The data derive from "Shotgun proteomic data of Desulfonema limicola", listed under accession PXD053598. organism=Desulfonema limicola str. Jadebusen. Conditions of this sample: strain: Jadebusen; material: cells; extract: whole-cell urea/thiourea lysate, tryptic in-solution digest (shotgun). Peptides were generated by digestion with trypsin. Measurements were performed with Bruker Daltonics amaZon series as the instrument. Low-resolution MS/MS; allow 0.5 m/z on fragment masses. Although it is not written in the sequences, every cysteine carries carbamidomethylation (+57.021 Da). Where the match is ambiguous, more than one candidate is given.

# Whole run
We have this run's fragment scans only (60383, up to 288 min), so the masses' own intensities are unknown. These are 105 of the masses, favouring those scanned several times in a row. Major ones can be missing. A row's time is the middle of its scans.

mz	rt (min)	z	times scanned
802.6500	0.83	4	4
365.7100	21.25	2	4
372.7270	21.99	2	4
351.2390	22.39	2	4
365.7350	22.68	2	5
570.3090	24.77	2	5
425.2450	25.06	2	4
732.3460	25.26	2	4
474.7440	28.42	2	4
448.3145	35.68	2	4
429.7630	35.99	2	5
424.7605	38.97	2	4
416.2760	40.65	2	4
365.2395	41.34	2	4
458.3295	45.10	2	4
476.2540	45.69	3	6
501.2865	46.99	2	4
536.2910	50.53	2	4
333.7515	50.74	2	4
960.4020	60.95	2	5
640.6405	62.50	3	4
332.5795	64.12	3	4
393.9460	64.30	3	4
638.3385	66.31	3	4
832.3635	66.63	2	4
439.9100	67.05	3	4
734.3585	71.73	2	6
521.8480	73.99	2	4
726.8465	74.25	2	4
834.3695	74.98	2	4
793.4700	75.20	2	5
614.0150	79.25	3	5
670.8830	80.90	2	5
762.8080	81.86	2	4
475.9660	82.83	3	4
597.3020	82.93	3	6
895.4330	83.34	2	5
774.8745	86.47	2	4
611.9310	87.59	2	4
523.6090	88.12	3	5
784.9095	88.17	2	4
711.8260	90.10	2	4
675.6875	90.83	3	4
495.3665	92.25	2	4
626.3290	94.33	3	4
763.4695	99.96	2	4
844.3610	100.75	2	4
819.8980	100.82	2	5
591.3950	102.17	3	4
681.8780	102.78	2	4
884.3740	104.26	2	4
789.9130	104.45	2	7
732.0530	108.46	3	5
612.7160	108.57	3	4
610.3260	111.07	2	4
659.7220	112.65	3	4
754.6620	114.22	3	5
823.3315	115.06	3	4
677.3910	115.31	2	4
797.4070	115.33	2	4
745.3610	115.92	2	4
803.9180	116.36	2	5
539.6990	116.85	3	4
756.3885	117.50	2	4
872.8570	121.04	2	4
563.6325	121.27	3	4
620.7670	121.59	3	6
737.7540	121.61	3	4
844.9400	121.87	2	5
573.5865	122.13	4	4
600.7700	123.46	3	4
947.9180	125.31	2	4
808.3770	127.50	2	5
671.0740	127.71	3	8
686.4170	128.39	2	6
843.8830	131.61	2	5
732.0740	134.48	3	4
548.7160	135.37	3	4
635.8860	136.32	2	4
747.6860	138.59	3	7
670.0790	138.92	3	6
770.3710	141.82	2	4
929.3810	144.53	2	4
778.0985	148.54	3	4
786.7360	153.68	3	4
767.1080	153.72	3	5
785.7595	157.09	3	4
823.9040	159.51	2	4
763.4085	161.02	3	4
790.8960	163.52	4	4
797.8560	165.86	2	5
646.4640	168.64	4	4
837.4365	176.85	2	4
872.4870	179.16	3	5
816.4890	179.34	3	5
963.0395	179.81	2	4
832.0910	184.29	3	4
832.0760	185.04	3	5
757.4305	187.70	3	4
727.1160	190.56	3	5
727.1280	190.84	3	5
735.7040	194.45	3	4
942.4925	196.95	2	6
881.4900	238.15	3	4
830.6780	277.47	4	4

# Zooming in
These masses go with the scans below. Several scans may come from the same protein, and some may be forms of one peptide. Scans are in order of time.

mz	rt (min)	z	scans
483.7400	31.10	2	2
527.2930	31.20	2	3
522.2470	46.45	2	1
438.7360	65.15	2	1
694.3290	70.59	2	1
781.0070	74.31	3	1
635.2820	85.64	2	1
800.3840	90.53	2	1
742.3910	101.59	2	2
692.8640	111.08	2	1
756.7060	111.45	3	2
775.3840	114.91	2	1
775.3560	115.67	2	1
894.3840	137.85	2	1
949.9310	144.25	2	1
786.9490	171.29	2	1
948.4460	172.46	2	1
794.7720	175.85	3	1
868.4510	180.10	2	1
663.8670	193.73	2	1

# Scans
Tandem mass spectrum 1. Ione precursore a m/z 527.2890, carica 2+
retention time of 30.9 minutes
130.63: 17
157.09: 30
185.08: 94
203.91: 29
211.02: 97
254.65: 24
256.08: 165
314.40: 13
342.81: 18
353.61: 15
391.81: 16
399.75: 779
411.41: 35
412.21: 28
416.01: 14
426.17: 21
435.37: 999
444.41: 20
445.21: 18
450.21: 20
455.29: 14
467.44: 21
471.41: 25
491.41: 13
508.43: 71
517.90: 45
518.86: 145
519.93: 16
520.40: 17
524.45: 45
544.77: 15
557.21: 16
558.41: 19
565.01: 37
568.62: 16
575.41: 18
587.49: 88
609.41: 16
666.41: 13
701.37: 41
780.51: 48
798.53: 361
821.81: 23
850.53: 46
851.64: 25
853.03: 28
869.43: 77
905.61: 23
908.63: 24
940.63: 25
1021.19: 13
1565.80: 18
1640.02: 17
Hits:
- LAAPNGPTQGK: 0.99
From: Quinone interacting membrane bound oxidoreductase, subunit A (qmoA, A0A975GFN5)
Fragment assignments:
130.63: 17 none
157.09: 30 a2
185.08: 94 b2
203.91: 29 none
211.02: 97 none
254.65: 24 none
256.08: 165 b3
314.40: 13 none
342.81: 18 none
353.61: 15 none
391.81: 16 none
399.75: 779 y8^2
411.41: 35 none
412.21: 28 none
416.01: 14 none
426.17: 21 none
435.37: 999 y9^2
444.41: 20 none
445.21: 18 none
450.21: 20 b5-17
455.29: 14 none
467.44: 21 b5
471.41: 25 none
491.41: 13 none
508.43: 71 none
517.90: 45 none
518.86: 145 none
519.93: 16 none
520.40: 17 none
524.45: 45 b6
544.77: 15 none
557.21: 16 none
558.41: 19 none
565.01: 37 none
568.62: 16 none
575.41: 18 none
587.49: 88 y6
609.41: 16 none
666.41: 13 none
701.37: 41 y7
780.51: 48 y8-18
798.53: 361 y8
821.81: 23 none
850.53: 46 b9
851.64: 25 b9 M+1
853.03: 28 none
869.43: 77 y9
905.61: 23 none
908.63: 24 none
940.63: 25 y10
1021.19: 13 none
1565.80: 18 none
1640.02: 17 none

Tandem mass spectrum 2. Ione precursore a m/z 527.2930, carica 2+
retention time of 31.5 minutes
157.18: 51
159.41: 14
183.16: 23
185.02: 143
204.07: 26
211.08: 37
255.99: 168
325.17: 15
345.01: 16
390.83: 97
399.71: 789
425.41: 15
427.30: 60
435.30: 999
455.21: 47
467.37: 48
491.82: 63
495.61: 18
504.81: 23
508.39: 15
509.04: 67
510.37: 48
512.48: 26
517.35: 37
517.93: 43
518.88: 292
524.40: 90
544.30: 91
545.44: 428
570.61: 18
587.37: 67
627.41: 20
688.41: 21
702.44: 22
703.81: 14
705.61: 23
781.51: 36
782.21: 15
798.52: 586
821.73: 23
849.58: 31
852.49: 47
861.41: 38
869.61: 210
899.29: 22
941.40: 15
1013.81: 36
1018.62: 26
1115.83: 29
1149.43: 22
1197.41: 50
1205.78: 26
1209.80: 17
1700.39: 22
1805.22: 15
The same precursor as scan 1. Recurring here: scan 1's b2, b5, b6, y6, y8, y8^2, y9 and y9^2.
Hits:
- LAAPNGPTQGK: 0.99
From: Quinone interacting membrane bound oxidoreductase, subunit A (qmoA, A0A975GFN5)
Fragment assignments:
157.18: 51 a2
159.41: 14 none
183.16: 23 none
185.02: 143 b2
204.07: 26 none
211.08: 37 none
255.99: 168 none
325.17: 15 none
345.01: 16 none
390.83: 97 y8-18^2
399.71: 789 y8^2
425.41: 15 none
427.30: 60 none
435.30: 999 y9^2
455.21: 47 none
467.37: 48 b5
491.82: 63 none
495.61: 18 none
504.81: 23 none
508.39: 15 none
509.04: 67 none
510.37: 48 none
512.48: 26 y5-18
517.35: 37 none
517.93: 43 none
518.88: 292 none
524.40: 90 b6
544.30: 91 none
545.44: 428 none
570.61: 18 none
587.37: 67 y6
627.41: 20 none
688.41: 21 none
702.44: 22 none
703.81: 14 none
705.61: 23 none
781.51: 36 y8-17
782.21: 15 none
798.52: 586 y8
821.73: 23 none
849.58: 31 none
852.49: 47 y9-17
861.41: 38 none
869.61: 210 y9
899.29: 22 none
941.40: 15 none
1013.81: 36 none
1018.62: 26 none
1115.83: 29 none
1149.43: 22 none
1197.41: 50 none
1205.78: 26 none
1209.80: 17 none
1700.39: 22 none
1805.22: 15 none

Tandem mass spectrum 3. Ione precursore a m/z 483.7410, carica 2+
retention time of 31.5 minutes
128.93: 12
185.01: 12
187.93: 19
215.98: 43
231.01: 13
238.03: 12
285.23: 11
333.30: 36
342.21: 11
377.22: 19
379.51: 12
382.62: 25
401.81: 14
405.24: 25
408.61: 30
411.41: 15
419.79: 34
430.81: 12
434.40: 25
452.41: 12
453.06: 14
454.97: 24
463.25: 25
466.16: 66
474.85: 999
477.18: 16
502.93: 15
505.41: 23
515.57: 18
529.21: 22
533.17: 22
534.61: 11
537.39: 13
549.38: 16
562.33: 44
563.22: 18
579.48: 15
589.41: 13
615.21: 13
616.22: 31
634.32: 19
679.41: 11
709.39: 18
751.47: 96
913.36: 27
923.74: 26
Hits:
- GAEFGATTGR: 0.99
From: Adenylosuccinate synthetase (purA, A0A975B9J4)
Fragment assignments:
128.93: 12 none
185.01: 12 none
187.93: 19 none
215.98: 43 none
231.01: 13 none
238.03: 12 none
285.23: 11 none
333.30: 36 y3
342.21: 11 none
377.22: 19 none
379.51: 12 none
382.62: 25 none
401.81: 14 none
405.24: 25 b4
408.61: 30 none
411.41: 15 none
419.79: 34 y8^2
430.81: 12 none
434.40: 25 y4
452.41: 12 none
453.06: 14 none
454.97: 24 none
463.25: 25 none
466.16: 66 none
474.85: 999 parent-18^2
477.18: 16 none
502.93: 15 none
505.41: 23 y5
515.57: 18 none
529.21: 22 none
533.17: 22 b6
534.61: 11 none
537.39: 13 none
549.38: 16 none
562.33: 44 y6
563.22: 18 y6 M+1
579.48: 15 none
589.41: 13 none
615.21: 13 none
616.22: 31 b7-18
634.32: 19 none
679.41: 11 none
709.39: 18 none
751.47: 96 none
913.36: 27 none
923.74: 26 none

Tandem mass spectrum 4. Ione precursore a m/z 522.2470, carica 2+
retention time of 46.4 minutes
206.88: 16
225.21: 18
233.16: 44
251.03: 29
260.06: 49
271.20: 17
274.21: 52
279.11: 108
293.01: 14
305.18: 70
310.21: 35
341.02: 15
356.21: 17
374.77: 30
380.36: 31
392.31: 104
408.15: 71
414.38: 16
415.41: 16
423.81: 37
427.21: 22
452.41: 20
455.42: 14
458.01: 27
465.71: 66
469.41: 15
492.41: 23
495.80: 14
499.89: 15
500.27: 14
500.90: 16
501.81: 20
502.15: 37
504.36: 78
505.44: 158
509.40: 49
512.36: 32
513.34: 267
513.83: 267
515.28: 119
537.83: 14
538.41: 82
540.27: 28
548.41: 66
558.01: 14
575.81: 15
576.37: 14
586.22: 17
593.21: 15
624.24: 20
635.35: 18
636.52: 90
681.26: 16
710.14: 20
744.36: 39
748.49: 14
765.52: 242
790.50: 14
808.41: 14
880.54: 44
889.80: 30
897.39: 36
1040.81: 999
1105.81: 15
Hits:
- YDEMLSGTK: 0.99
From: CBS domain-containing protein (dnl_40200, A0A975BAG5)
Fragment assignments:
206.88: 16 none
225.21: 18 none
233.16: 44 none
251.03: 29 a2
260.06: 49 none
271.20: 17 none
274.21: 52 none
279.11: 108 b2
293.01: 14 none
305.18: 70 y3
310.21: 35 none
341.02: 15 none
356.21: 17 none
374.77: 30 none
380.36: 31 a3
392.31: 104 y4
408.15: 71 b3
414.38: 16 none
415.41: 16 none
423.81: 37 none
427.21: 22 none
452.41: 20 none
455.42: 14 none
458.01: 27 none
465.71: 66 none
469.41: 15 none
492.41: 23 none
495.80: 14 none
499.89: 15 none
500.27: 14 none
500.90: 16 none
501.81: 20 none
502.15: 37 none
504.36: 78 none
505.44: 158 y5
509.40: 49 none
512.36: 32 none
513.34: 267 parent-18^2
513.83: 267 none
515.28: 119 none
537.83: 14 none
538.41: 82 none
540.27: 28 none
548.41: 66 none
558.01: 14 none
575.81: 15 none
576.37: 14 none
586.22: 17 none
593.21: 15 none
624.24: 20 none
635.35: 18 none
636.52: 90 y6
681.26: 16 none
710.14: 20 none
744.36: 39 none
748.49: 14 none
765.52: 242 y7
790.50: 14 none
808.41: 14 none
880.54: 44 y8
889.80: 30 none
897.39: 36 b8
1040.81: 999 none
1105.81: 15 none

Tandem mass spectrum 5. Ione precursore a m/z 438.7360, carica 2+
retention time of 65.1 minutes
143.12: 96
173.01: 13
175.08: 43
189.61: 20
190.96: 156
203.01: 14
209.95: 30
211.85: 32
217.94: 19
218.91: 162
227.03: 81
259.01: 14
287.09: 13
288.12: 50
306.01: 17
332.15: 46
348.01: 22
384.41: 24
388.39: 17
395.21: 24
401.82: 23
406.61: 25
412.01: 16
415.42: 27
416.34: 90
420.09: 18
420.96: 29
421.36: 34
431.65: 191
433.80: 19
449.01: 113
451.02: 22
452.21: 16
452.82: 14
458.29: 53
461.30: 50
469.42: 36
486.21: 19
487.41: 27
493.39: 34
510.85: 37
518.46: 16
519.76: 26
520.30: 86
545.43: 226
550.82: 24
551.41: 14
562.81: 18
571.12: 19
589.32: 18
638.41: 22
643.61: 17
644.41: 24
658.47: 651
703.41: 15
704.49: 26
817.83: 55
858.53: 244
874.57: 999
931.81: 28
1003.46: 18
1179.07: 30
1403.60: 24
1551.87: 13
Hits:
- SMLEQLR: 0.99
From: CBS domain-containing protein (dnl_40200, A0A975BAG5)
Fragment assignments:
143.12: 96 none
173.01: 13 none
175.08: 43 y1
189.61: 20 none
190.96: 156 a2
203.01: 14 none
209.95: 30 none
211.85: 32 none
217.94: 19 none
218.91: 162 b2
227.03: 81 none
259.01: 14 none
287.09: 13 none
288.12: 50 y2
306.01: 17 none
332.15: 46 b3
348.01: 22 none
384.41: 24 none
388.39: 17 none
395.21: 24 y6^2
401.82: 23 none
406.61: 25 none
412.01: 16 none
415.42: 27 none
416.34: 90 y3
420.09: 18 none
420.96: 29 none
421.36: 34 none
431.65: 191 none
433.80: 19 none
449.01: 113 none
451.02: 22 none
452.21: 16 none
452.82: 14 none
458.29: 53 none
461.30: 50 b4
469.42: 36 none
486.21: 19 none
487.41: 27 none
493.39: 34 none
510.85: 37 none
518.46: 16 none
519.76: 26 none
520.30: 86 none
545.43: 226 y4
550.82: 24 none
551.41: 14 none
562.81: 18 none
571.12: 19 none
589.32: 18 b5
638.41: 22 none
643.61: 17 none
644.41: 24 none
658.47: 651 y5
703.41: 15 none
704.49: 26 none
817.83: 55 none
858.53: 244 none
874.57: 999 none
931.81: 28 none
1003.46: 18 none
1179.07: 30 none
1403.60: 24 none
1551.87: 13 none

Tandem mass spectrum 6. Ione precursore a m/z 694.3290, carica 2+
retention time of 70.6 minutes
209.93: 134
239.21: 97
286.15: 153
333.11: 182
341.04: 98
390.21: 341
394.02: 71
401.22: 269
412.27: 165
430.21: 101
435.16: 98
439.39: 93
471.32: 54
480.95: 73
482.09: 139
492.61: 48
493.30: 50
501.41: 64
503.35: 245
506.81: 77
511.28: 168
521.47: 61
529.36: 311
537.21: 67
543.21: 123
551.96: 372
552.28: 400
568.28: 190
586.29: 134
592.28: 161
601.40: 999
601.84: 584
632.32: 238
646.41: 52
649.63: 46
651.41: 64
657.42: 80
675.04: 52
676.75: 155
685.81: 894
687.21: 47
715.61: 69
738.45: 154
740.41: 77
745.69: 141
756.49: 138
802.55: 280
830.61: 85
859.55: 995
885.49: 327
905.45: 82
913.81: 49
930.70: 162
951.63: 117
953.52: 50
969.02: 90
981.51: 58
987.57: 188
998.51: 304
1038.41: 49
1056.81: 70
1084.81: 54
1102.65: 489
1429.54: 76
Hits:
- ADVN(+0.98)GAGGLEIGGEK: 0.99
From: Amino acid ABC transporter, substrate binding protein (dnl_43310, A0A975GHW3)
Fragment assignments:
209.93: 134 none
239.21: 97 none
286.15: 153 b3
333.11: 182 y3
341.04: 98 none
390.21: 341 y4
394.02: 71 none
401.22: 269 b4
412.27: 165 none
430.21: 101 a5
435.16: 98 none
439.39: 93 none
471.32: 54 none
480.95: 73 none
482.09: 139 none
492.61: 48 none
493.30: 50 none
501.41: 64 a6
503.35: 245 y5
506.81: 77 none
511.28: 168 b6-18
521.47: 61 none
529.36: 311 b6
537.21: 67 none
543.21: 123 none
551.96: 372 y12^2
552.28: 400 none
568.28: 190 b7-18
586.29: 134 b7
592.28: 161 none
601.40: 999 y13^2
601.84: 584 none
632.32: 238 y6
646.41: 52 none
649.63: 46 none
651.41: 64 none
657.42: 80 none
675.04: 52 none
676.75: 155 none
685.81: 894 parent-18^2
687.21: 47 none
715.61: 69 none
738.45: 154 b9-18
740.41: 77 none
745.69: 141 none
756.49: 138 b9
802.55: 280 y8
830.61: 85 none
859.55: 995 y9
885.49: 327 b10
905.45: 82 none
913.81: 49 none
930.70: 162 y10
951.63: 117 none
953.52: 50 none
969.02: 90 none
981.51: 58 b11-17
987.57: 188 y11
998.51: 304 b11
1038.41: 49 b12-17
1056.81: 70 none
1084.81: 54 none
1102.65: 489 y12
1429.54: 76 none

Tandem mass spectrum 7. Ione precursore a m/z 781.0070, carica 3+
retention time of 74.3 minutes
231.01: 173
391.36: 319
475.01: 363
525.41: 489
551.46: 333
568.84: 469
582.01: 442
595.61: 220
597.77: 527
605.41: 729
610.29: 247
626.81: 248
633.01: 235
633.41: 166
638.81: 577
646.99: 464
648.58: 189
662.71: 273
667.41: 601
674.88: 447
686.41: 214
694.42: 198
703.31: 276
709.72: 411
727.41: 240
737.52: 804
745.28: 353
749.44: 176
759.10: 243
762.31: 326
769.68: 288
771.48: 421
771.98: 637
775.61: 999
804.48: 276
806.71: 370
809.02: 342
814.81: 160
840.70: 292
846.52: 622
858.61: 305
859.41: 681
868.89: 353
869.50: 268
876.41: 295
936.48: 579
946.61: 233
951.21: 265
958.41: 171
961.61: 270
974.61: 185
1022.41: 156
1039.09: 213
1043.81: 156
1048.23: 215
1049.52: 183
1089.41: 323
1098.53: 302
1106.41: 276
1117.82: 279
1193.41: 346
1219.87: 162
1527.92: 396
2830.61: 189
Hits:
- EHNYCCSAGGGVINCGPPYTK: 0.90
From: Tmc redox complex, cytoplasmic iron-sulfur protein (tmcB, A0A975GIM0)
Fragment assignments:
231.01: 173 none
391.36: 319 none
475.01: 363 none
525.41: 489 y9^2
551.46: 333 none
568.84: 469 b10^2
582.01: 442 none
595.61: 220 none
597.77: 527 none
605.41: 729 y5
610.29: 247 none
626.81: 248 none
633.01: 235 none
633.41: 166 none
638.81: 577 none
646.99: 464 b12^2
648.58: 189 none
662.71: 273 none
667.41: 601 none
674.88: 447 none
686.41: 214 b5-18
694.42: 198 b13-18^2
703.31: 276 b13^2
709.72: 411 none
727.41: 240 none
737.52: 804 none
745.28: 353 none
749.44: 176 none
759.10: 243 none
762.31: 326 none
769.68: 288 none
771.48: 421 none
771.98: 637 none
775.61: 999 none
804.48: 276 y7-18
806.71: 370 none
809.02: 342 none
814.81: 160 none
840.70: 292 b15^2
846.52: 622 none
858.61: 305 none
859.41: 681 none
868.89: 353 b16^2
869.50: 268 none
876.41: 295 none
936.48: 579 y8
946.61: 233 none
951.21: 265 b7
958.41: 171 none
961.61: 270 none
974.61: 185 none
1022.41: 156 b8
1039.09: 213 none
1043.81: 156 none
1048.23: 215 none
1049.52: 183 y9
1089.41: 323 none
1098.53: 302 none
1106.41: 276 y20^2
1117.82: 279 none
1193.41: 346 b11
1219.87: 162 none
1527.92: 396 none
2830.61: 189 none

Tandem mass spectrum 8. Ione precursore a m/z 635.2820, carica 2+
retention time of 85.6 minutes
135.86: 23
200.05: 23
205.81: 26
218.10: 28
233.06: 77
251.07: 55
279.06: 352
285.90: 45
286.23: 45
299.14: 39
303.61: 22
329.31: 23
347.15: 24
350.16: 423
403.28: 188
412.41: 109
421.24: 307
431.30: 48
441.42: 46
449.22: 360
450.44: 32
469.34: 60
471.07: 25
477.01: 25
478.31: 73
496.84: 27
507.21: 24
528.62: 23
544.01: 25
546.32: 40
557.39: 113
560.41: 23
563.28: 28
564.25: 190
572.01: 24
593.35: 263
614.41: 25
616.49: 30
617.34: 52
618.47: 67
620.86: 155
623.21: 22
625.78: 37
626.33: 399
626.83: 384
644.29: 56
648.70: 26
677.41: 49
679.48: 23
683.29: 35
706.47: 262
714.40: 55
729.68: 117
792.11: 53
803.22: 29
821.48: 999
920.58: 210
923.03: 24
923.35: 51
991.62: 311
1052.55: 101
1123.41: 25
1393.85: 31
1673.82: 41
Hits:
- YDAVDLDMEAK: 0.99
From: Quinone interacting membrane bound oxidoreductase, subunit A (qmoA, A0A975GFN5)
Fragment assignments:
135.86: 23 none
200.05: 23 none
205.81: 26 none
218.10: 28 y2
233.06: 77 none
251.07: 55 a2
279.06: 352 b2
285.90: 45 none
286.23: 45 none
299.14: 39 none
303.61: 22 none
329.31: 23 y3-18
347.15: 24 y3
350.16: 423 b3
403.28: 188 none
412.41: 109 none
421.24: 307 a4
431.30: 48 b4-18
441.42: 46 none
449.22: 360 b4
450.44: 32 none
469.34: 60 none
471.07: 25 none
477.01: 25 none
478.31: 73 y4
496.84: 27 none
507.21: 24 none
528.62: 23 none
544.01: 25 none
546.32: 40 b5-18
557.39: 113 none
560.41: 23 none
563.28: 28 none
564.25: 190 b5
572.01: 24 none
593.35: 263 y5
614.41: 25 none
616.49: 30 none
617.34: 52 none
618.47: 67 none
620.86: 155 none
623.21: 22 none
625.78: 37 none
626.33: 399 parent-18^2
626.83: 384 none
644.29: 56 none
648.70: 26 none
677.41: 49 b6
679.48: 23 none
683.29: 35 none
706.47: 262 y6
714.40: 55 none
729.68: 117 none
792.11: 53 none
803.22: 29 none
821.48: 999 y7
920.58: 210 y8
923.03: 24 none
923.35: 51 b8
991.62: 311 y9
1052.55: 101 b9
1123.41: 25 b10
1393.85: 31 none
1673.82: 41 none

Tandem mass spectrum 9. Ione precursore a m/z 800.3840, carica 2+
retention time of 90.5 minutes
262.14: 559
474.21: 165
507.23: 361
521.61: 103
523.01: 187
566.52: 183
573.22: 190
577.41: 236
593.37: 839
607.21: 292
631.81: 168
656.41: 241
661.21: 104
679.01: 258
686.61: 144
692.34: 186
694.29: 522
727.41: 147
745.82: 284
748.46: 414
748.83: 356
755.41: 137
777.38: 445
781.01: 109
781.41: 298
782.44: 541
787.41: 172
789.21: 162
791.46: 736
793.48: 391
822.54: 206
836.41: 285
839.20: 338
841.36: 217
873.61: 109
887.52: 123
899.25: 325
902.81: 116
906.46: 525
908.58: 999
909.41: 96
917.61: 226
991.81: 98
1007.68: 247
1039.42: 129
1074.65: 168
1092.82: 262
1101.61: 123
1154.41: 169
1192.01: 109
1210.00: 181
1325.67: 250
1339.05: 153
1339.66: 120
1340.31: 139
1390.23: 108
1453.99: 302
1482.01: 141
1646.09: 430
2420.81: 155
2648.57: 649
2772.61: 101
Hits:
- FKDSDVTLSVMDDK: 0.99
From: Uncharacterized protein (dnl_28460, A0A975B8D1)
Fragment assignments:
262.14: 559 y2
474.21: 165 none
507.23: 361 none
521.61: 103 none
523.01: 187 none
566.52: 183 none
573.22: 190 none
577.41: 236 none
593.37: 839 b5
607.21: 292 y5
631.81: 168 none
656.41: 241 none
661.21: 104 none
679.01: 258 none
686.61: 144 none
692.34: 186 b6
694.29: 522 y6
727.41: 147 none
745.82: 284 none
748.46: 414 none
748.83: 356 none
755.41: 137 none
777.38: 445 none
781.01: 109 none
781.41: 298 none
782.44: 541 none
787.41: 172 none
789.21: 162 none
791.46: 736 parent-18^2
793.48: 391 b7
822.54: 206 none
836.41: 285 none
839.20: 338 none
841.36: 217 none
873.61: 109 none
887.52: 123 none
899.25: 325 none
902.81: 116 none
906.46: 525 b8
908.58: 999 y8
909.41: 96 y8 M+1
917.61: 226 none
991.81: 98 none
1007.68: 247 y9
1039.42: 129 none
1074.65: 168 b10-18
1092.82: 262 b10
1101.61: 123 none
1154.41: 169 none
1192.01: 109 none
1210.00: 181 none
1325.67: 250 none
1339.05: 153 none
1339.66: 120 none
1340.31: 139 none
1390.23: 108 none
1453.99: 302 b13
1482.01: 141 none
1646.09: 430 none
2420.81: 155 none
2648.57: 649 none
2772.61: 101 none

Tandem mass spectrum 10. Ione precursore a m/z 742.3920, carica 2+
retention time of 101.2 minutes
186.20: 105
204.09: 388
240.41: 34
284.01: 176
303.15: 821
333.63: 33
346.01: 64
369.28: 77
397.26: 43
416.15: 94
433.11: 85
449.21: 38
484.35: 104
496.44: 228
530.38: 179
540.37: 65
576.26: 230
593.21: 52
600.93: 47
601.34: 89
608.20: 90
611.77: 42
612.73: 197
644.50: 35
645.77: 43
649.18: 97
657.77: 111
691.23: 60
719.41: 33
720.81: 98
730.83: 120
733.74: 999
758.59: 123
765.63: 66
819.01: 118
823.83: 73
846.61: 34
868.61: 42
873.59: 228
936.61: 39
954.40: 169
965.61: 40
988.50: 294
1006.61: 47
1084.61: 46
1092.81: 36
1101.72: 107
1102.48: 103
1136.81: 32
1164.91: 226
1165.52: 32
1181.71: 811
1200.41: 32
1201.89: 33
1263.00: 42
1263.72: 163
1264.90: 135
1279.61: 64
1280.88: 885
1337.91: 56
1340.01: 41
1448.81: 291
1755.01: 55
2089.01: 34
Hits:
- AVLVLDDNNNIVGK: 0.99
From: CBS domain-containing protein (dnl_40200, A0A975BAG5)
Fragment assignments:
186.20: 105 y2-18
204.09: 388 y2
240.41: 34 none
284.01: 176 b3
303.15: 821 y3
333.63: 33 none
346.01: 64 none
369.28: 77 none
397.26: 43 none
416.15: 94 y4
433.11: 85 none
449.21: 38 none
484.35: 104 none
496.44: 228 b5
530.38: 179 y5
540.37: 65 none
576.26: 230 none
593.21: 52 none
600.93: 47 y11^2
601.34: 89 none
608.20: 90 none
611.77: 42 none
612.73: 197 none
644.50: 35 y6
645.77: 43 none
649.18: 97 none
657.77: 111 y12^2
691.23: 60 none
719.41: 33 none
720.81: 98 none
730.83: 120 none
733.74: 999 parent-18^2
758.59: 123 y7
765.63: 66 none
819.01: 118 none
823.83: 73 none
846.61: 34 none
868.61: 42 none
873.59: 228 y8
936.61: 39 b9-18
954.40: 169 b9
965.61: 40 none
988.50: 294 y9
1006.61: 47 none
1084.61: 46 y10-17
1092.81: 36 none
1101.72: 107 y10
1102.48: 103 none
1136.81: 32 none
1164.91: 226 none
1165.52: 32 none
1181.71: 811 b11
1200.41: 32 none
1201.89: 33 none
1263.00: 42 none
1263.72: 163 b12-17
1264.90: 135 b12-17 M+1
1279.61: 64 none
1280.88: 885 b12
1337.91: 56 b13
1340.01: 41 none
1448.81: 291 none
1755.01: 55 none
2089.01: 34 none

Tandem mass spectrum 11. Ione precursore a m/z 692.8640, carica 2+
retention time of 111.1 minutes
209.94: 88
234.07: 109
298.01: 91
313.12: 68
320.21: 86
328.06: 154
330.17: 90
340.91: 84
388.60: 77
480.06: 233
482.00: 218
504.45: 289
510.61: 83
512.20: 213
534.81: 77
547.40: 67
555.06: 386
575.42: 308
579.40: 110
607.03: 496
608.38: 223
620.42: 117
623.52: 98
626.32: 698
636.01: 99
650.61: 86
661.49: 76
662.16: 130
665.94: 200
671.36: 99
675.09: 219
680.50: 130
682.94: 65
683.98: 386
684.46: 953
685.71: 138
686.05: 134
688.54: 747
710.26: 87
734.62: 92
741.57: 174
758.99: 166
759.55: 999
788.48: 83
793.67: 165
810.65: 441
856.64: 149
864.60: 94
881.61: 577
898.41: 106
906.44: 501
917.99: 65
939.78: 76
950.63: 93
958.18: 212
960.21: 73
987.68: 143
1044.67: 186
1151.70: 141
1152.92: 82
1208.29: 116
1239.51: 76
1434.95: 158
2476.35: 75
Hits:
- AGVLYALANDYSK: 0.99
From: Amino acid ABC transporter, substrate binding protein (dnl_43310, A0A975GHW3)
Fragment assignments:
209.94: 88 none
234.07: 109 y2
298.01: 91 none
313.12: 68 a4
320.21: 86 none
328.06: 154 none
330.17: 90 none
340.91: 84 none
388.60: 77 none
480.06: 233 none
482.00: 218 none
504.45: 289 b5
510.61: 83 none
512.20: 213 y4
534.81: 77 none
547.40: 67 a6
555.06: 386 none
575.42: 308 b6
579.40: 110 y10^2
607.03: 496 none
608.38: 223 y5-18
620.42: 117 none
623.52: 98 none
626.32: 698 y5
636.01: 99 none
650.61: 86 none
661.49: 76 none
662.16: 130 none
665.94: 200 none
671.36: 99 none
675.09: 219 none
680.50: 130 y6-17
682.94: 65 none
683.98: 386 parent-18^2
684.46: 953 none
685.71: 138 none
686.05: 134 none
688.54: 747 b7
710.26: 87 none
734.62: 92 none
741.57: 174 b8-18
758.99: 166 none
759.55: 999 b8
788.48: 83 none
793.67: 165 none
810.65: 441 y7
856.64: 149 b9-17
864.60: 94 y8-17
881.61: 577 y8
898.41: 106 none
906.44: 501 none
917.99: 65 none
939.78: 76 none
950.63: 93 none
958.18: 212 none
960.21: 73 none
987.68: 143 none
1044.67: 186 y9
1151.70: 141 b11
1152.92: 82 none
1208.29: 116 none
1239.51: 76 y11-17
1434.95: 158 none
2476.35: 75 none

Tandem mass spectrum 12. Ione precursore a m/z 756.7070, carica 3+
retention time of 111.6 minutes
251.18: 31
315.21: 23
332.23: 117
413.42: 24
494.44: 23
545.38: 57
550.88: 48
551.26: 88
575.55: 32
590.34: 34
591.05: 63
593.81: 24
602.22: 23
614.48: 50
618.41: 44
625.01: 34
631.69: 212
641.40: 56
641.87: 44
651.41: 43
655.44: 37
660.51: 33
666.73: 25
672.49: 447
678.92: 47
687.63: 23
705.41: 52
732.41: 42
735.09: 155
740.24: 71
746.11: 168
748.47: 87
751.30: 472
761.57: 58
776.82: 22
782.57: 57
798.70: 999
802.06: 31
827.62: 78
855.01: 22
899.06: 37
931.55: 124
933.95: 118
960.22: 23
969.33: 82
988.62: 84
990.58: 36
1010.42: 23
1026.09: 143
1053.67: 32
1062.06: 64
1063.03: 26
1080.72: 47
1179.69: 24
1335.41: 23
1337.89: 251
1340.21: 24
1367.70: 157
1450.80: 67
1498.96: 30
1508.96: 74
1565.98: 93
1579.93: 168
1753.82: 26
Hits:
- IHQTADMVVLATGMQPTAANAK: 0.99
From: Quinone interacting membrane bound oxidoreductase, subunit A (qmoA, A0A975GFN5)
Fragment assignments:
251.18: 31 b2
315.21: 23 y3-17
332.23: 117 y3
413.42: 24 none
494.44: 23 none
545.38: 57 y11^2
550.88: 48 none
551.26: 88 b5
575.55: 32 y6
590.34: 34 b11^2
591.05: 63 none
593.81: 24 none
602.22: 23 none
614.48: 50 none
618.41: 44 none
625.01: 34 none
631.69: 212 none
641.40: 56 none
641.87: 44 none
651.41: 43 none
655.44: 37 y7-17
660.51: 33 b13-18^2
666.73: 25 none
672.49: 447 y7
678.92: 47 none
687.63: 23 none
705.41: 52 none
732.41: 42 none
735.09: 155 b14^2
740.24: 71 none
746.11: 168 none
748.47: 87 none
751.30: 472 none
761.57: 58 none
776.82: 22 none
782.57: 57 y8-18
798.70: 999 b15^2
802.06: 31 y16^2
827.62: 78 none
855.01: 22 none
899.06: 37 none
931.55: 124 y9
933.95: 118 b18^2
960.22: 23 b19-18^2
969.33: 82 b19^2
988.62: 84 y10
990.58: 36 none
1010.42: 23 none
1026.09: 143 b20^2
1053.67: 32 none
1062.06: 64 none
1063.03: 26 none
1080.72: 47 a10
1179.69: 24 b11
1335.41: 23 none
1337.89: 251 b13
1340.21: 24 none
1367.70: 157 none
1450.80: 67 b14-18
1498.96: 30 none
1508.96: 74 none
1565.98: 93 none
1579.93: 168 b15-17
1753.82: 26 none

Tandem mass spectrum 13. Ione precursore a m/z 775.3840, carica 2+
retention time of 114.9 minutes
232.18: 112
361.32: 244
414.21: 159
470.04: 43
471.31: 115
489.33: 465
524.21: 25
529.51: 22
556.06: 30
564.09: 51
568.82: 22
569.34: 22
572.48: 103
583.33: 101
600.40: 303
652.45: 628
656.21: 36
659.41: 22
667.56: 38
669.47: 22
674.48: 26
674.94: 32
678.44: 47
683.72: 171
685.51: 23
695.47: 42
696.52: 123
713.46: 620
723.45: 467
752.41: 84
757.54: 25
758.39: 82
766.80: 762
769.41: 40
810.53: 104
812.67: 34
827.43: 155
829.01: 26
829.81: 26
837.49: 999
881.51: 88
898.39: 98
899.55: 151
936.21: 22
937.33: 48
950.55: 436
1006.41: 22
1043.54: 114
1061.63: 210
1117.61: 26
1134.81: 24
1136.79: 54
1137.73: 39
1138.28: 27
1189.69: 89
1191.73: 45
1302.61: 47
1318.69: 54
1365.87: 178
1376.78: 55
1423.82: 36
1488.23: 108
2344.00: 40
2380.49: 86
Hits:
- AINDWINAYQEGR: 0.99
From: Uncharacterized protein (dnl_32720, A0A975GH24)
Fragment assignments:
232.18: 112 y2
361.32: 244 y3
414.21: 159 b4
470.04: 43 none
471.31: 115 y4-18
489.33: 465 y4
524.21: 25 none
529.51: 22 none
556.06: 30 none
564.09: 51 none
568.82: 22 y9^2
569.34: 22 none
572.48: 103 a5
583.33: 101 b5-17
600.40: 303 b5
652.45: 628 y5
656.21: 36 none
659.41: 22 none
667.56: 38 none
669.47: 22 none
674.48: 26 y11-18^2
674.94: 32 none
678.44: 47 none
683.72: 171 y11^2
685.51: 23 a6
695.47: 42 b6-18
696.52: 123 b6-17
713.46: 620 b6
723.45: 467 y6
752.41: 84 none
757.54: 25 none
758.39: 82 none
766.80: 762 parent-18^2
769.41: 40 none
810.53: 104 b7-17
812.67: 34 none
827.43: 155 b7
829.01: 26 none
829.81: 26 none
837.49: 999 y7
881.51: 88 b8-17
898.39: 98 b8
899.55: 151 none
936.21: 22 none
937.33: 48 none
950.55: 436 y8
1006.41: 22 none
1043.54: 114 b9-18
1061.63: 210 b9
1117.61: 26 none
1134.81: 24 none
1136.79: 54 y9
1137.73: 39 y9 M+1
1138.28: 27 none
1189.69: 89 b10
1191.73: 45 none
1302.61: 47 none
1318.69: 54 b11
1365.87: 178 y11
1376.78: 55 none
1423.82: 36 none
1488.23: 108 none
2344.00: 40 none
2380.49: 86 none

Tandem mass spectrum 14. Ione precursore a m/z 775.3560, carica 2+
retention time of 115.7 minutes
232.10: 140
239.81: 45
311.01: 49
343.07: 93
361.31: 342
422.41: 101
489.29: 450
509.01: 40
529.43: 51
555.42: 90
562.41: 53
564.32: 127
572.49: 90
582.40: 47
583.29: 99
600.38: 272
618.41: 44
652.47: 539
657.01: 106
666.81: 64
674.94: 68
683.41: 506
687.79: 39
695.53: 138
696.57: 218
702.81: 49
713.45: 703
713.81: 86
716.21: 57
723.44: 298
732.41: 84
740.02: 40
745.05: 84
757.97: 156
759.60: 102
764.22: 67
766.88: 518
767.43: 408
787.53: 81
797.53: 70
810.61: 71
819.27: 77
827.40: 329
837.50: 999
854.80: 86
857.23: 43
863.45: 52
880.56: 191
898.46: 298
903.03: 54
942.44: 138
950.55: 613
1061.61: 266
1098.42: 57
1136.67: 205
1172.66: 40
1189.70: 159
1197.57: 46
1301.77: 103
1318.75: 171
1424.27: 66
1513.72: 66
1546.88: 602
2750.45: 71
Same precursor as scan 13. The peaks in common include scan 13's y3, y4, y5, y6, y7, y8, y9 and y11^2.
Hits:
- AINDWINAYQEGR: 0.99
From: Uncharacterized protein (dnl_32720, A0A975GH24)
Fragment assignments:
232.10: 140 y2
239.81: 45 none
311.01: 49 none
343.07: 93 none
361.31: 342 y3
422.41: 101 none
489.29: 450 y4
509.01: 40 none
529.43: 51 none
555.42: 90 none
562.41: 53 none
564.32: 127 none
572.49: 90 a5
582.40: 47 b5-18
583.29: 99 b5-17
600.38: 272 b5
618.41: 44 none
652.47: 539 y5
657.01: 106 none
666.81: 64 none
674.94: 68 none
683.41: 506 y11^2
687.79: 39 none
695.53: 138 b6-18
696.57: 218 b6-17
702.81: 49 none
713.45: 703 b6
713.81: 86 none
716.21: 57 none
723.44: 298 y6
732.41: 84 none
740.02: 40 y12^2
745.05: 84 none
757.97: 156 none
759.60: 102 none
764.22: 67 none
766.88: 518 none
767.43: 408 none
787.53: 81 none
797.53: 70 none
810.61: 71 b7-17
819.27: 77 none
827.40: 329 b7
837.50: 999 y7
854.80: 86 none
857.23: 43 none
863.45: 52 none
880.56: 191 b8-18
898.46: 298 b8
903.03: 54 none
942.44: 138 none
950.55: 613 y8
1061.61: 266 b9
1098.42: 57 none
1136.67: 205 y9
1172.66: 40 b10-17
1189.70: 159 b10
1197.57: 46 none
1301.77: 103 b11-17
1318.75: 171 b11
1424.27: 66 none
1513.72: 66 none
1546.88: 602 none
2750.45: 71 none

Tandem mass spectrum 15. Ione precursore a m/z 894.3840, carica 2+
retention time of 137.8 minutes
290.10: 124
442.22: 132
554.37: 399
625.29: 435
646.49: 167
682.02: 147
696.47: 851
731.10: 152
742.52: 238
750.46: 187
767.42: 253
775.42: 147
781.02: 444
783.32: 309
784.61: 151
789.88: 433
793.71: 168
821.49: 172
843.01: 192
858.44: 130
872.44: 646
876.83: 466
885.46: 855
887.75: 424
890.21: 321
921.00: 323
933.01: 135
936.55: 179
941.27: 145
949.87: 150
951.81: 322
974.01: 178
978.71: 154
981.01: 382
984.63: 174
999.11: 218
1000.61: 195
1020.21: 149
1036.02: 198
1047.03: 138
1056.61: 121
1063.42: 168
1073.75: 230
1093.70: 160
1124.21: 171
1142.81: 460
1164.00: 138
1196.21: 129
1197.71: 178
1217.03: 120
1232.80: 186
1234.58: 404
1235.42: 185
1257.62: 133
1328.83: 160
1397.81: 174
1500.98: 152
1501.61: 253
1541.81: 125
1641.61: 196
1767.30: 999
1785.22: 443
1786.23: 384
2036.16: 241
Hits:
- WTTAADFDLAAAYEDK: 0.99
From: Uncharacterized protein (dnl_28460, A0A975B8D1)
Fragment assignments:
290.10: 124 none
442.22: 132 b4-18
554.37: 399 y4
625.29: 435 y5
646.49: 167 b6
682.02: 147 none
696.47: 851 y6
731.10: 152 none
742.52: 238 none
750.46: 187 y7-17
767.42: 253 y7
775.42: 147 b7-18
781.02: 444 none
783.32: 309 none
784.61: 151 none
789.88: 433 none
793.71: 168 none
821.49: 172 none
843.01: 192 none
858.44: 130 none
872.44: 646 none
876.83: 466 none
885.46: 855 parent-18^2
887.75: 424 none
890.21: 321 none
921.00: 323 none
933.01: 135 none
936.55: 179 none
941.27: 145 none
949.87: 150 none
951.81: 322 none
974.01: 178 none
978.71: 154 none
981.01: 382 none
984.63: 174 none
999.11: 218 none
1000.61: 195 none
1020.21: 149 none
1036.02: 198 none
1047.03: 138 none
1056.61: 121 none
1063.42: 168 none
1073.75: 230 none
1093.70: 160 none
1124.21: 171 none
1142.81: 460 y10
1164.00: 138 none
1196.21: 129 none
1197.71: 178 none
1217.03: 120 none
1232.80: 186 none
1234.58: 404 b12
1235.42: 185 b12 M+1
1257.62: 133 y11
1328.83: 160 y12
1397.81: 174 b13
1500.98: 152 y14
1501.61: 253 none
1541.81: 125 none
1641.61: 196 b15
1767.30: 999 none
1785.22: 443 none
1786.23: 384 none
2036.16: 241 none

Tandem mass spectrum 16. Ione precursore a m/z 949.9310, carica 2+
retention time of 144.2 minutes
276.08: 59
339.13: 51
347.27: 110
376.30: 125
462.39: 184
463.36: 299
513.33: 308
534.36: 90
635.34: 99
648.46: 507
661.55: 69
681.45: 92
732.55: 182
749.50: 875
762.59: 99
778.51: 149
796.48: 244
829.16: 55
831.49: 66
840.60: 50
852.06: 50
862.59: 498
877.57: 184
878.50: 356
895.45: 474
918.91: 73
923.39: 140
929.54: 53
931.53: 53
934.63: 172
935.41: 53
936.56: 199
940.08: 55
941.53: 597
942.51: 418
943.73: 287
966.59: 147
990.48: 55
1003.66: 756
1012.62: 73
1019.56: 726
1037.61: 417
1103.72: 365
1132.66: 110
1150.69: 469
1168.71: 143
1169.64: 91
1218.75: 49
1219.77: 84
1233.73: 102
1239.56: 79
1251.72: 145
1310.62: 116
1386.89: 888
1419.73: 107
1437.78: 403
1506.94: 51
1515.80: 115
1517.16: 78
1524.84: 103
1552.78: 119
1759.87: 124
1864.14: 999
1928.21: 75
Hits:
- YGYEPADVAALTWDATR: 0.99
From: Amino acid ABC transporter, substrate binding protein (dnl_43310, A0A975GHW3)
Fragment assignments:
276.08: 59 none
339.13: 51 none
347.27: 110 y3
376.30: 125 none
462.39: 184 y4
463.36: 299 none
513.33: 308 b4
534.36: 90 none
635.34: 99 none
648.46: 507 y5
661.55: 69 none
681.45: 92 b6
732.55: 182 y6-17
749.50: 875 y6
762.59: 99 none
778.51: 149 b7-18
796.48: 244 b7
829.16: 55 none
831.49: 66 none
840.60: 50 none
852.06: 50 none
862.59: 498 y7
877.57: 184 b8-18
878.50: 356 none
895.45: 474 b8
918.91: 73 none
923.39: 140 none
929.54: 53 none
931.53: 53 none
934.63: 172 none
935.41: 53 none
936.56: 199 none
940.08: 55 none
941.53: 597 none
942.51: 418 none
943.73: 287 none
966.59: 147 b9
990.48: 55 none
1003.66: 756 none
1012.62: 73 none
1019.56: 726 b10-18
1037.61: 417 b10
1103.72: 365 y10
1132.66: 110 b11-18
1150.69: 469 b11
1168.71: 143 none
1169.64: 91 none
1218.75: 49 y11
1219.77: 84 none
1233.73: 102 b12-18
1239.56: 79 none
1251.72: 145 b12
1310.62: 116 none
1386.89: 888 y13
1419.73: 107 b13-18
1437.78: 403 b13
1506.94: 51 none
1515.80: 115 y14
1517.16: 78 none
1524.84: 103 a14
1552.78: 119 b14
1759.87: 124 none
1864.14: 999 none
1928.21: 75 none

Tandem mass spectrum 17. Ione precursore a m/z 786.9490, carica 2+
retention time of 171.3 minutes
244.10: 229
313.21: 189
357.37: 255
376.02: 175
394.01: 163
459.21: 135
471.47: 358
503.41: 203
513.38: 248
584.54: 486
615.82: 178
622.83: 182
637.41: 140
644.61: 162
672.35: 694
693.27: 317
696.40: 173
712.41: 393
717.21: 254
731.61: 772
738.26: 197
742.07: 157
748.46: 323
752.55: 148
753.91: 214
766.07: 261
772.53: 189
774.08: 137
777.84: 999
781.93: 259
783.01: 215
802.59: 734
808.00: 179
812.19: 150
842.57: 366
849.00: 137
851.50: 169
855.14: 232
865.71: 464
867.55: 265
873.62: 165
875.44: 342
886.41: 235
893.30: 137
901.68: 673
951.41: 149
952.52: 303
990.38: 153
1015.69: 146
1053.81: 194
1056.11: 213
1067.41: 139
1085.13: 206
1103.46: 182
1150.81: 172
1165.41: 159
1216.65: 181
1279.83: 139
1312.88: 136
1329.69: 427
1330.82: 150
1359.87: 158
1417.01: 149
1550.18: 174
Hits:
- ITNDDIVAFLGGLPK: 0.99
From: Nitrogen fixation protein NifU (nifU, A0A975B6C5)
Fragment assignments:
244.10: 229 y2
313.21: 189 none
357.37: 255 y3
376.02: 175 none
394.01: 163 none
459.21: 135 none
471.47: 358 y5
503.41: 203 none
513.38: 248 none
584.54: 486 y6
615.82: 178 none
622.83: 182 none
637.41: 140 none
644.61: 162 none
672.35: 694 b6
693.27: 317 none
696.40: 173 none
712.41: 393 none
717.21: 254 none
731.61: 772 y7
738.26: 197 none
742.07: 157 none
748.46: 323 none
752.55: 148 none
753.91: 214 none
766.07: 261 none
772.53: 189 none
774.08: 137 none
777.84: 999 parent-18^2
781.93: 259 none
783.01: 215 none
802.59: 734 y8
808.00: 179 none
812.19: 150 none
842.57: 366 b8
849.00: 137 none
851.50: 169 none
855.14: 232 none
865.71: 464 none
867.55: 265 none
873.62: 165 none
875.44: 342 none
886.41: 235 none
893.30: 137 none
901.68: 673 y9
951.41: 149 none
952.52: 303 none
990.38: 153 none
1015.69: 146 none
1053.81: 194 none
1056.11: 213 none
1067.41: 139 none
1085.13: 206 none
1103.46: 182 none
1150.81: 172 none
1165.41: 159 none
1216.65: 181 b12
1279.83: 139 none
1312.88: 136 b13-17
1329.69: 427 b13
1330.82: 150 b13 M+1
1359.87: 158 none
1417.01: 149 none
1550.18: 174 none

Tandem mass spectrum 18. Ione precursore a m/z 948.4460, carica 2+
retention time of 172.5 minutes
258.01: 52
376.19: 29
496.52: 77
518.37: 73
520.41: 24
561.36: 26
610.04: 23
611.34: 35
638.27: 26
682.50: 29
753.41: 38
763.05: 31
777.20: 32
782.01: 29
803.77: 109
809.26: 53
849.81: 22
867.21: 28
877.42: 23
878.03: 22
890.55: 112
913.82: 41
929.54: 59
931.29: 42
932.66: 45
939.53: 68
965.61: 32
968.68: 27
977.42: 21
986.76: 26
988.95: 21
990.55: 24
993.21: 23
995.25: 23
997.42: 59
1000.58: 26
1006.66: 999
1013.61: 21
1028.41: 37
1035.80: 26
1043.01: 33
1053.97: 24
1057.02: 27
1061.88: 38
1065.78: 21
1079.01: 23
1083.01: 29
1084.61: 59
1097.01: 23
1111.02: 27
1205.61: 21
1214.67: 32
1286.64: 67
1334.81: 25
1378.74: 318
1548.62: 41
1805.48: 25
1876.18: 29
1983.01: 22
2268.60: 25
Hits:
- AAFLDPFQGPVAADFAMK: 0.90
From: Amino acid ABC transporter, substrate binding protein (dnl_43310, A0A975GHW3)
Fragment assignments:
258.01: 52 none
376.19: 29 none
496.52: 77 y4
518.37: 73 b5
520.41: 24 none
561.36: 26 none
610.04: 23 none
611.34: 35 y5
638.27: 26 none
682.50: 29 y6
753.41: 38 y7
763.05: 31 none
777.20: 32 none
782.01: 29 none
803.77: 109 y15^2
809.26: 53 none
849.81: 22 none
867.21: 28 none
877.42: 23 y16^2
878.03: 22 none
890.55: 112 b8
913.82: 41 none
929.54: 59 b9-18
931.29: 42 none
932.66: 45 y9-17
939.53: 68 parent-18^2
965.61: 32 none
968.68: 27 none
977.42: 21 none
986.76: 26 none
988.95: 21 none
990.55: 24 none
993.21: 23 none
995.25: 23 none
997.42: 59 none
1000.58: 26 none
1006.66: 999 y10
1013.61: 21 none
1028.41: 37 none
1035.80: 26 none
1043.01: 33 none
1053.97: 24 none
1057.02: 27 none
1061.88: 38 none
1065.78: 21 none
1079.01: 23 none
1083.01: 29 none
1084.61: 59 none
1097.01: 23 none
1111.02: 27 none
1205.61: 21 none
1214.67: 32 b12
1286.64: 67 none
1334.81: 25 none
1378.74: 318 y13
1548.62: 41 none
1805.48: 25 none
1876.18: 29 none
1983.01: 22 none
2268.60: 25 none

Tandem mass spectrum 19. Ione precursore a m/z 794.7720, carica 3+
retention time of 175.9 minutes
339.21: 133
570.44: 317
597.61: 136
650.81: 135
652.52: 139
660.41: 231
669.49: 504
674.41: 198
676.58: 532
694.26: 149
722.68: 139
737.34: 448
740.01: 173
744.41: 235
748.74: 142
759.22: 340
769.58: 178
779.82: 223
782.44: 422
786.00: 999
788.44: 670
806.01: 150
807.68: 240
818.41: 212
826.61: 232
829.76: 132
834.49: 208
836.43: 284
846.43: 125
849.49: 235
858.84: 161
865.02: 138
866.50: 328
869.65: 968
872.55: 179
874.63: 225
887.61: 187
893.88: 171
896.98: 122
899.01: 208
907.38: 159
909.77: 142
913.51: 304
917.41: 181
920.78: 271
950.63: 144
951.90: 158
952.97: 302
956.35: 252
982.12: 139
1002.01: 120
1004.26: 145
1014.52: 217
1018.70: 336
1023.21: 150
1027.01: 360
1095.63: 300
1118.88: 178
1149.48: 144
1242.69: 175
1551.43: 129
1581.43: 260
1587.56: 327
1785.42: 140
Hits: no reliable match

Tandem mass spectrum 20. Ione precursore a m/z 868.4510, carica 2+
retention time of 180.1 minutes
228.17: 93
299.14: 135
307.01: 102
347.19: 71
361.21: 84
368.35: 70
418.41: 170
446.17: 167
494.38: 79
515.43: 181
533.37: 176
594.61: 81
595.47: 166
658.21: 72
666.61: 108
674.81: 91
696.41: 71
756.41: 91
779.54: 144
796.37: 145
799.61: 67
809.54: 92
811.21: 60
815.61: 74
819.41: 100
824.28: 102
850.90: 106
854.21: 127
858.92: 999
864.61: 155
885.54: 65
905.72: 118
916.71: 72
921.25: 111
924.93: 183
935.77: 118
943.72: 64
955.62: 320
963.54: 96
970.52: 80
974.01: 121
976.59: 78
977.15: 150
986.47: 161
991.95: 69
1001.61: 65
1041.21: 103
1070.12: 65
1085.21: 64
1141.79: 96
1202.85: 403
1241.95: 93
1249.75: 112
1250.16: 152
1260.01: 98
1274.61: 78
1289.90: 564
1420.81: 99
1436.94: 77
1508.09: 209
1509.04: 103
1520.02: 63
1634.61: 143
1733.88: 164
Hits:
- VQAFSPYYLATSFLK as its M+1 isotope: 0.99
From: Uncharacterized protein (dnl_57820, A0A975BDL5)
Fragment assignments:
228.17: 93 b2
299.14: 135 b3
307.01: 102 none
347.19: 71 none
361.21: 84 none
368.35: 70 none
418.41: 170 a4
446.17: 167 b4
494.38: 79 y4
515.43: 181 b5-18
533.37: 176 b5
594.61: 81 none
595.47: 166 y5
658.21: 72 none
666.61: 108 y6
674.81: 91 none
696.41: 71 none
756.41: 91 none
779.54: 144 y7
796.37: 145 none
799.61: 67 none
809.54: 92 y14-18^2
811.21: 60 none
815.61: 74 none
819.41: 100 none
824.28: 102 none
850.90: 106 none
854.21: 127 none
858.92: 999 parent-18^2
864.61: 155 none
885.54: 65 none
905.72: 118 none
916.71: 72 none
921.25: 111 none
924.93: 183 none
935.77: 118 none
943.72: 64 none
955.62: 320 none
963.54: 96 none
970.52: 80 none
974.01: 121 none
976.59: 78 none
977.15: 150 none
986.47: 161 none
991.95: 69 none
1001.61: 65 none
1041.21: 103 none
1070.12: 65 none
1085.21: 64 none
1141.79: 96 none
1202.85: 403 y10
1241.95: 93 b11
1249.75: 112 none
1250.16: 152 none
1260.01: 98 none
1274.61: 78 none
1289.90: 564 y11
1420.81: 99 none
1436.94: 77 y12
1508.09: 209 y13
1509.04: 103 y13 M+1
1520.02: 63 none
1634.61: 143 none
1733.88: 164 none

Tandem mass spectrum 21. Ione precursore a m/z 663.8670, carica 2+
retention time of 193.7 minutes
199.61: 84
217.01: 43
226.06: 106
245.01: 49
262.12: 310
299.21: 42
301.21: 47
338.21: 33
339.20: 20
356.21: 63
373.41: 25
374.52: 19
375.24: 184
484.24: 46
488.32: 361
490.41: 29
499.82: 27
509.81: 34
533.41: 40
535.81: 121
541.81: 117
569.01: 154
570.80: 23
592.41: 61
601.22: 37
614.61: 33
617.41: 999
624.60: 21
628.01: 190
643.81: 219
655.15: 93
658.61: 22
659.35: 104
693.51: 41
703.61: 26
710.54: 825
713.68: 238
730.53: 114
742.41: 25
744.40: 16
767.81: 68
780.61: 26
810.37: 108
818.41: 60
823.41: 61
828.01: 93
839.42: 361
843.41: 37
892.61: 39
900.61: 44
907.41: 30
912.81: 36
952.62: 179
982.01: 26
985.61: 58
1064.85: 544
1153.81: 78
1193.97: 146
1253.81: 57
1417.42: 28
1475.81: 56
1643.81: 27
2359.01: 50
Hits:
- NLQQLLEIINE: 0.99
From: Uncharacterized protein (dnl_28460, A0A975B8D1)
Fragment assignments:
199.61: 84 none
217.01: 43 none
226.06: 106 none
245.01: 49 none
262.12: 310 y2
299.21: 42 none
301.21: 47 none
338.21: 33 b3-18
339.20: 20 none
356.21: 63 b3
373.41: 25 none
374.52: 19 none
375.24: 184 y3
484.24: 46 b4
488.32: 361 y4
490.41: 29 none
499.82: 27 none
509.81: 34 none
533.41: 40 none
535.81: 121 none
541.81: 117 none
569.01: 154 none
570.80: 23 none
592.41: 61 none
601.22: 37 none
614.61: 33 none
617.41: 999 y5
624.60: 21 none
628.01: 190 none
643.81: 219 none
655.15: 93 parent-18^2
658.61: 22 none
659.35: 104 none
693.51: 41 b6-17
703.61: 26 none
710.54: 825 b6
713.68: 238 none
730.53: 114 y6
742.41: 25 none
744.40: 16 none
767.81: 68 none
780.61: 26 none
810.37: 108 none
818.41: 60 none
823.41: 61 none
828.01: 93 none
839.42: 361 b7
843.41: 37 y7
892.61: 39 none
900.61: 44 none
907.41: 30 none
912.81: 36 none
952.62: 179 b8
982.01: 26 none
985.61: 58 none
1064.85: 544 none
1153.81: 78 none
1193.97: 146 none
1253.81: 57 none
1417.42: 28 none
1475.81: 56 none
1643.81: 27 none
2359.01: 50 none

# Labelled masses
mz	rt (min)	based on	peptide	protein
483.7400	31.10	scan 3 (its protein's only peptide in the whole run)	GAEFGATTGR	purA (rests on one peptide)
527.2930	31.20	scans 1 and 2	LAAPNGPTQGK	qmoA
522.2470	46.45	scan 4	YDEMLSGTK	CBS domain-containing protein (A0A975BAG5)
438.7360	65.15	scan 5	SMLEQLR	CBS domain-containing protein (A0A975BAG5)
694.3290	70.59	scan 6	ADVN(+0.98)GAGGLEIGGEK	Amino acid ABC transporter, substrate binding protein (A0A975GHW3)
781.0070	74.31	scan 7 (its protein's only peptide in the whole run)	EHNYCCSAGGGVINCGPPYTK	tmcB (rests on one peptide)
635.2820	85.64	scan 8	YDAVDLDMEAK	qmoA
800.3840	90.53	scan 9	FKDSDVTLSVMDDK	Uncharacterized protein (A0A975B8D1)
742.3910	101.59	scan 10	AVLVLDDNNNIVGK	CBS domain-containing protein (A0A975BAG5)
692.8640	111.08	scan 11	AGVLYALANDYSK	Amino acid ABC transporter, substrate binding protein (A0A975GHW3)
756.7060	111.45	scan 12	IHQTADMVVLATGMQPTAANAK	qmoA
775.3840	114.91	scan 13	AINDWINAYQEGR	Uncharacterized protein (A0A975GH24)
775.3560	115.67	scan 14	AINDWINAYQEGR	Uncharacterized protein (A0A975GH24)
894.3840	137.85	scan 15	WTTAADFDLAAAYEDK	Uncharacterized protein (A0A975B8D1)
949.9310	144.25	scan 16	YGYEPADVAALTWDATR	Amino acid ABC transporter, substrate binding protein (A0A975GHW3)
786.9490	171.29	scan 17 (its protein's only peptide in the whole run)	ITNDDIVAFLGGLPK	nifU (rests on one peptide)
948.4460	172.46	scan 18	AAFLDPFQGPVAADFAMK	Amino acid ABC transporter, substrate binding protein (A0A975GHW3)
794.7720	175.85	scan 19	not assigned	-
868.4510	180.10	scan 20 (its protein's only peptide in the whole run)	VQAFSPYYLATSFLK as its M+1 isotope	Uncharacterized protein (A0A975BDL5) (rests on one peptide)
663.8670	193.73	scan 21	NLQQLLEIINE	Uncharacterized protein (A0A975B8D1)

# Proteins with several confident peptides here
- Scans 1, 2, 8 and 12: 3 peptides of Quinone interacting membrane bound oxidoreductase, subunit A (qmoA, A0A975GFN5). These scans cover residues 173-183, 226-236 and 349-370 of its 425 residues.
- Scans 4, 5 and 10: 3 peptides of CBS domain-containing protein (dnl_40200, A0A975BAG5). These scans cover residues 48-61, 75-83 and 97-103 of its 186 residues.
- Scans 6, 11, 16 and 18: 4 peptides of Amino acid ABC transporter, substrate binding protein (dnl_43310, A0A975GHW3). These scans cover residues 55-69, 145-162, 169-181 and 301-317 of its 388 residues.
- Scans 9, 15 and 21: 3 peptides of Uncharacterized protein (dnl_28460, A0A975B8D1). These scans cover residues 24-39, 108-121 and 167-177 of its 177 residues.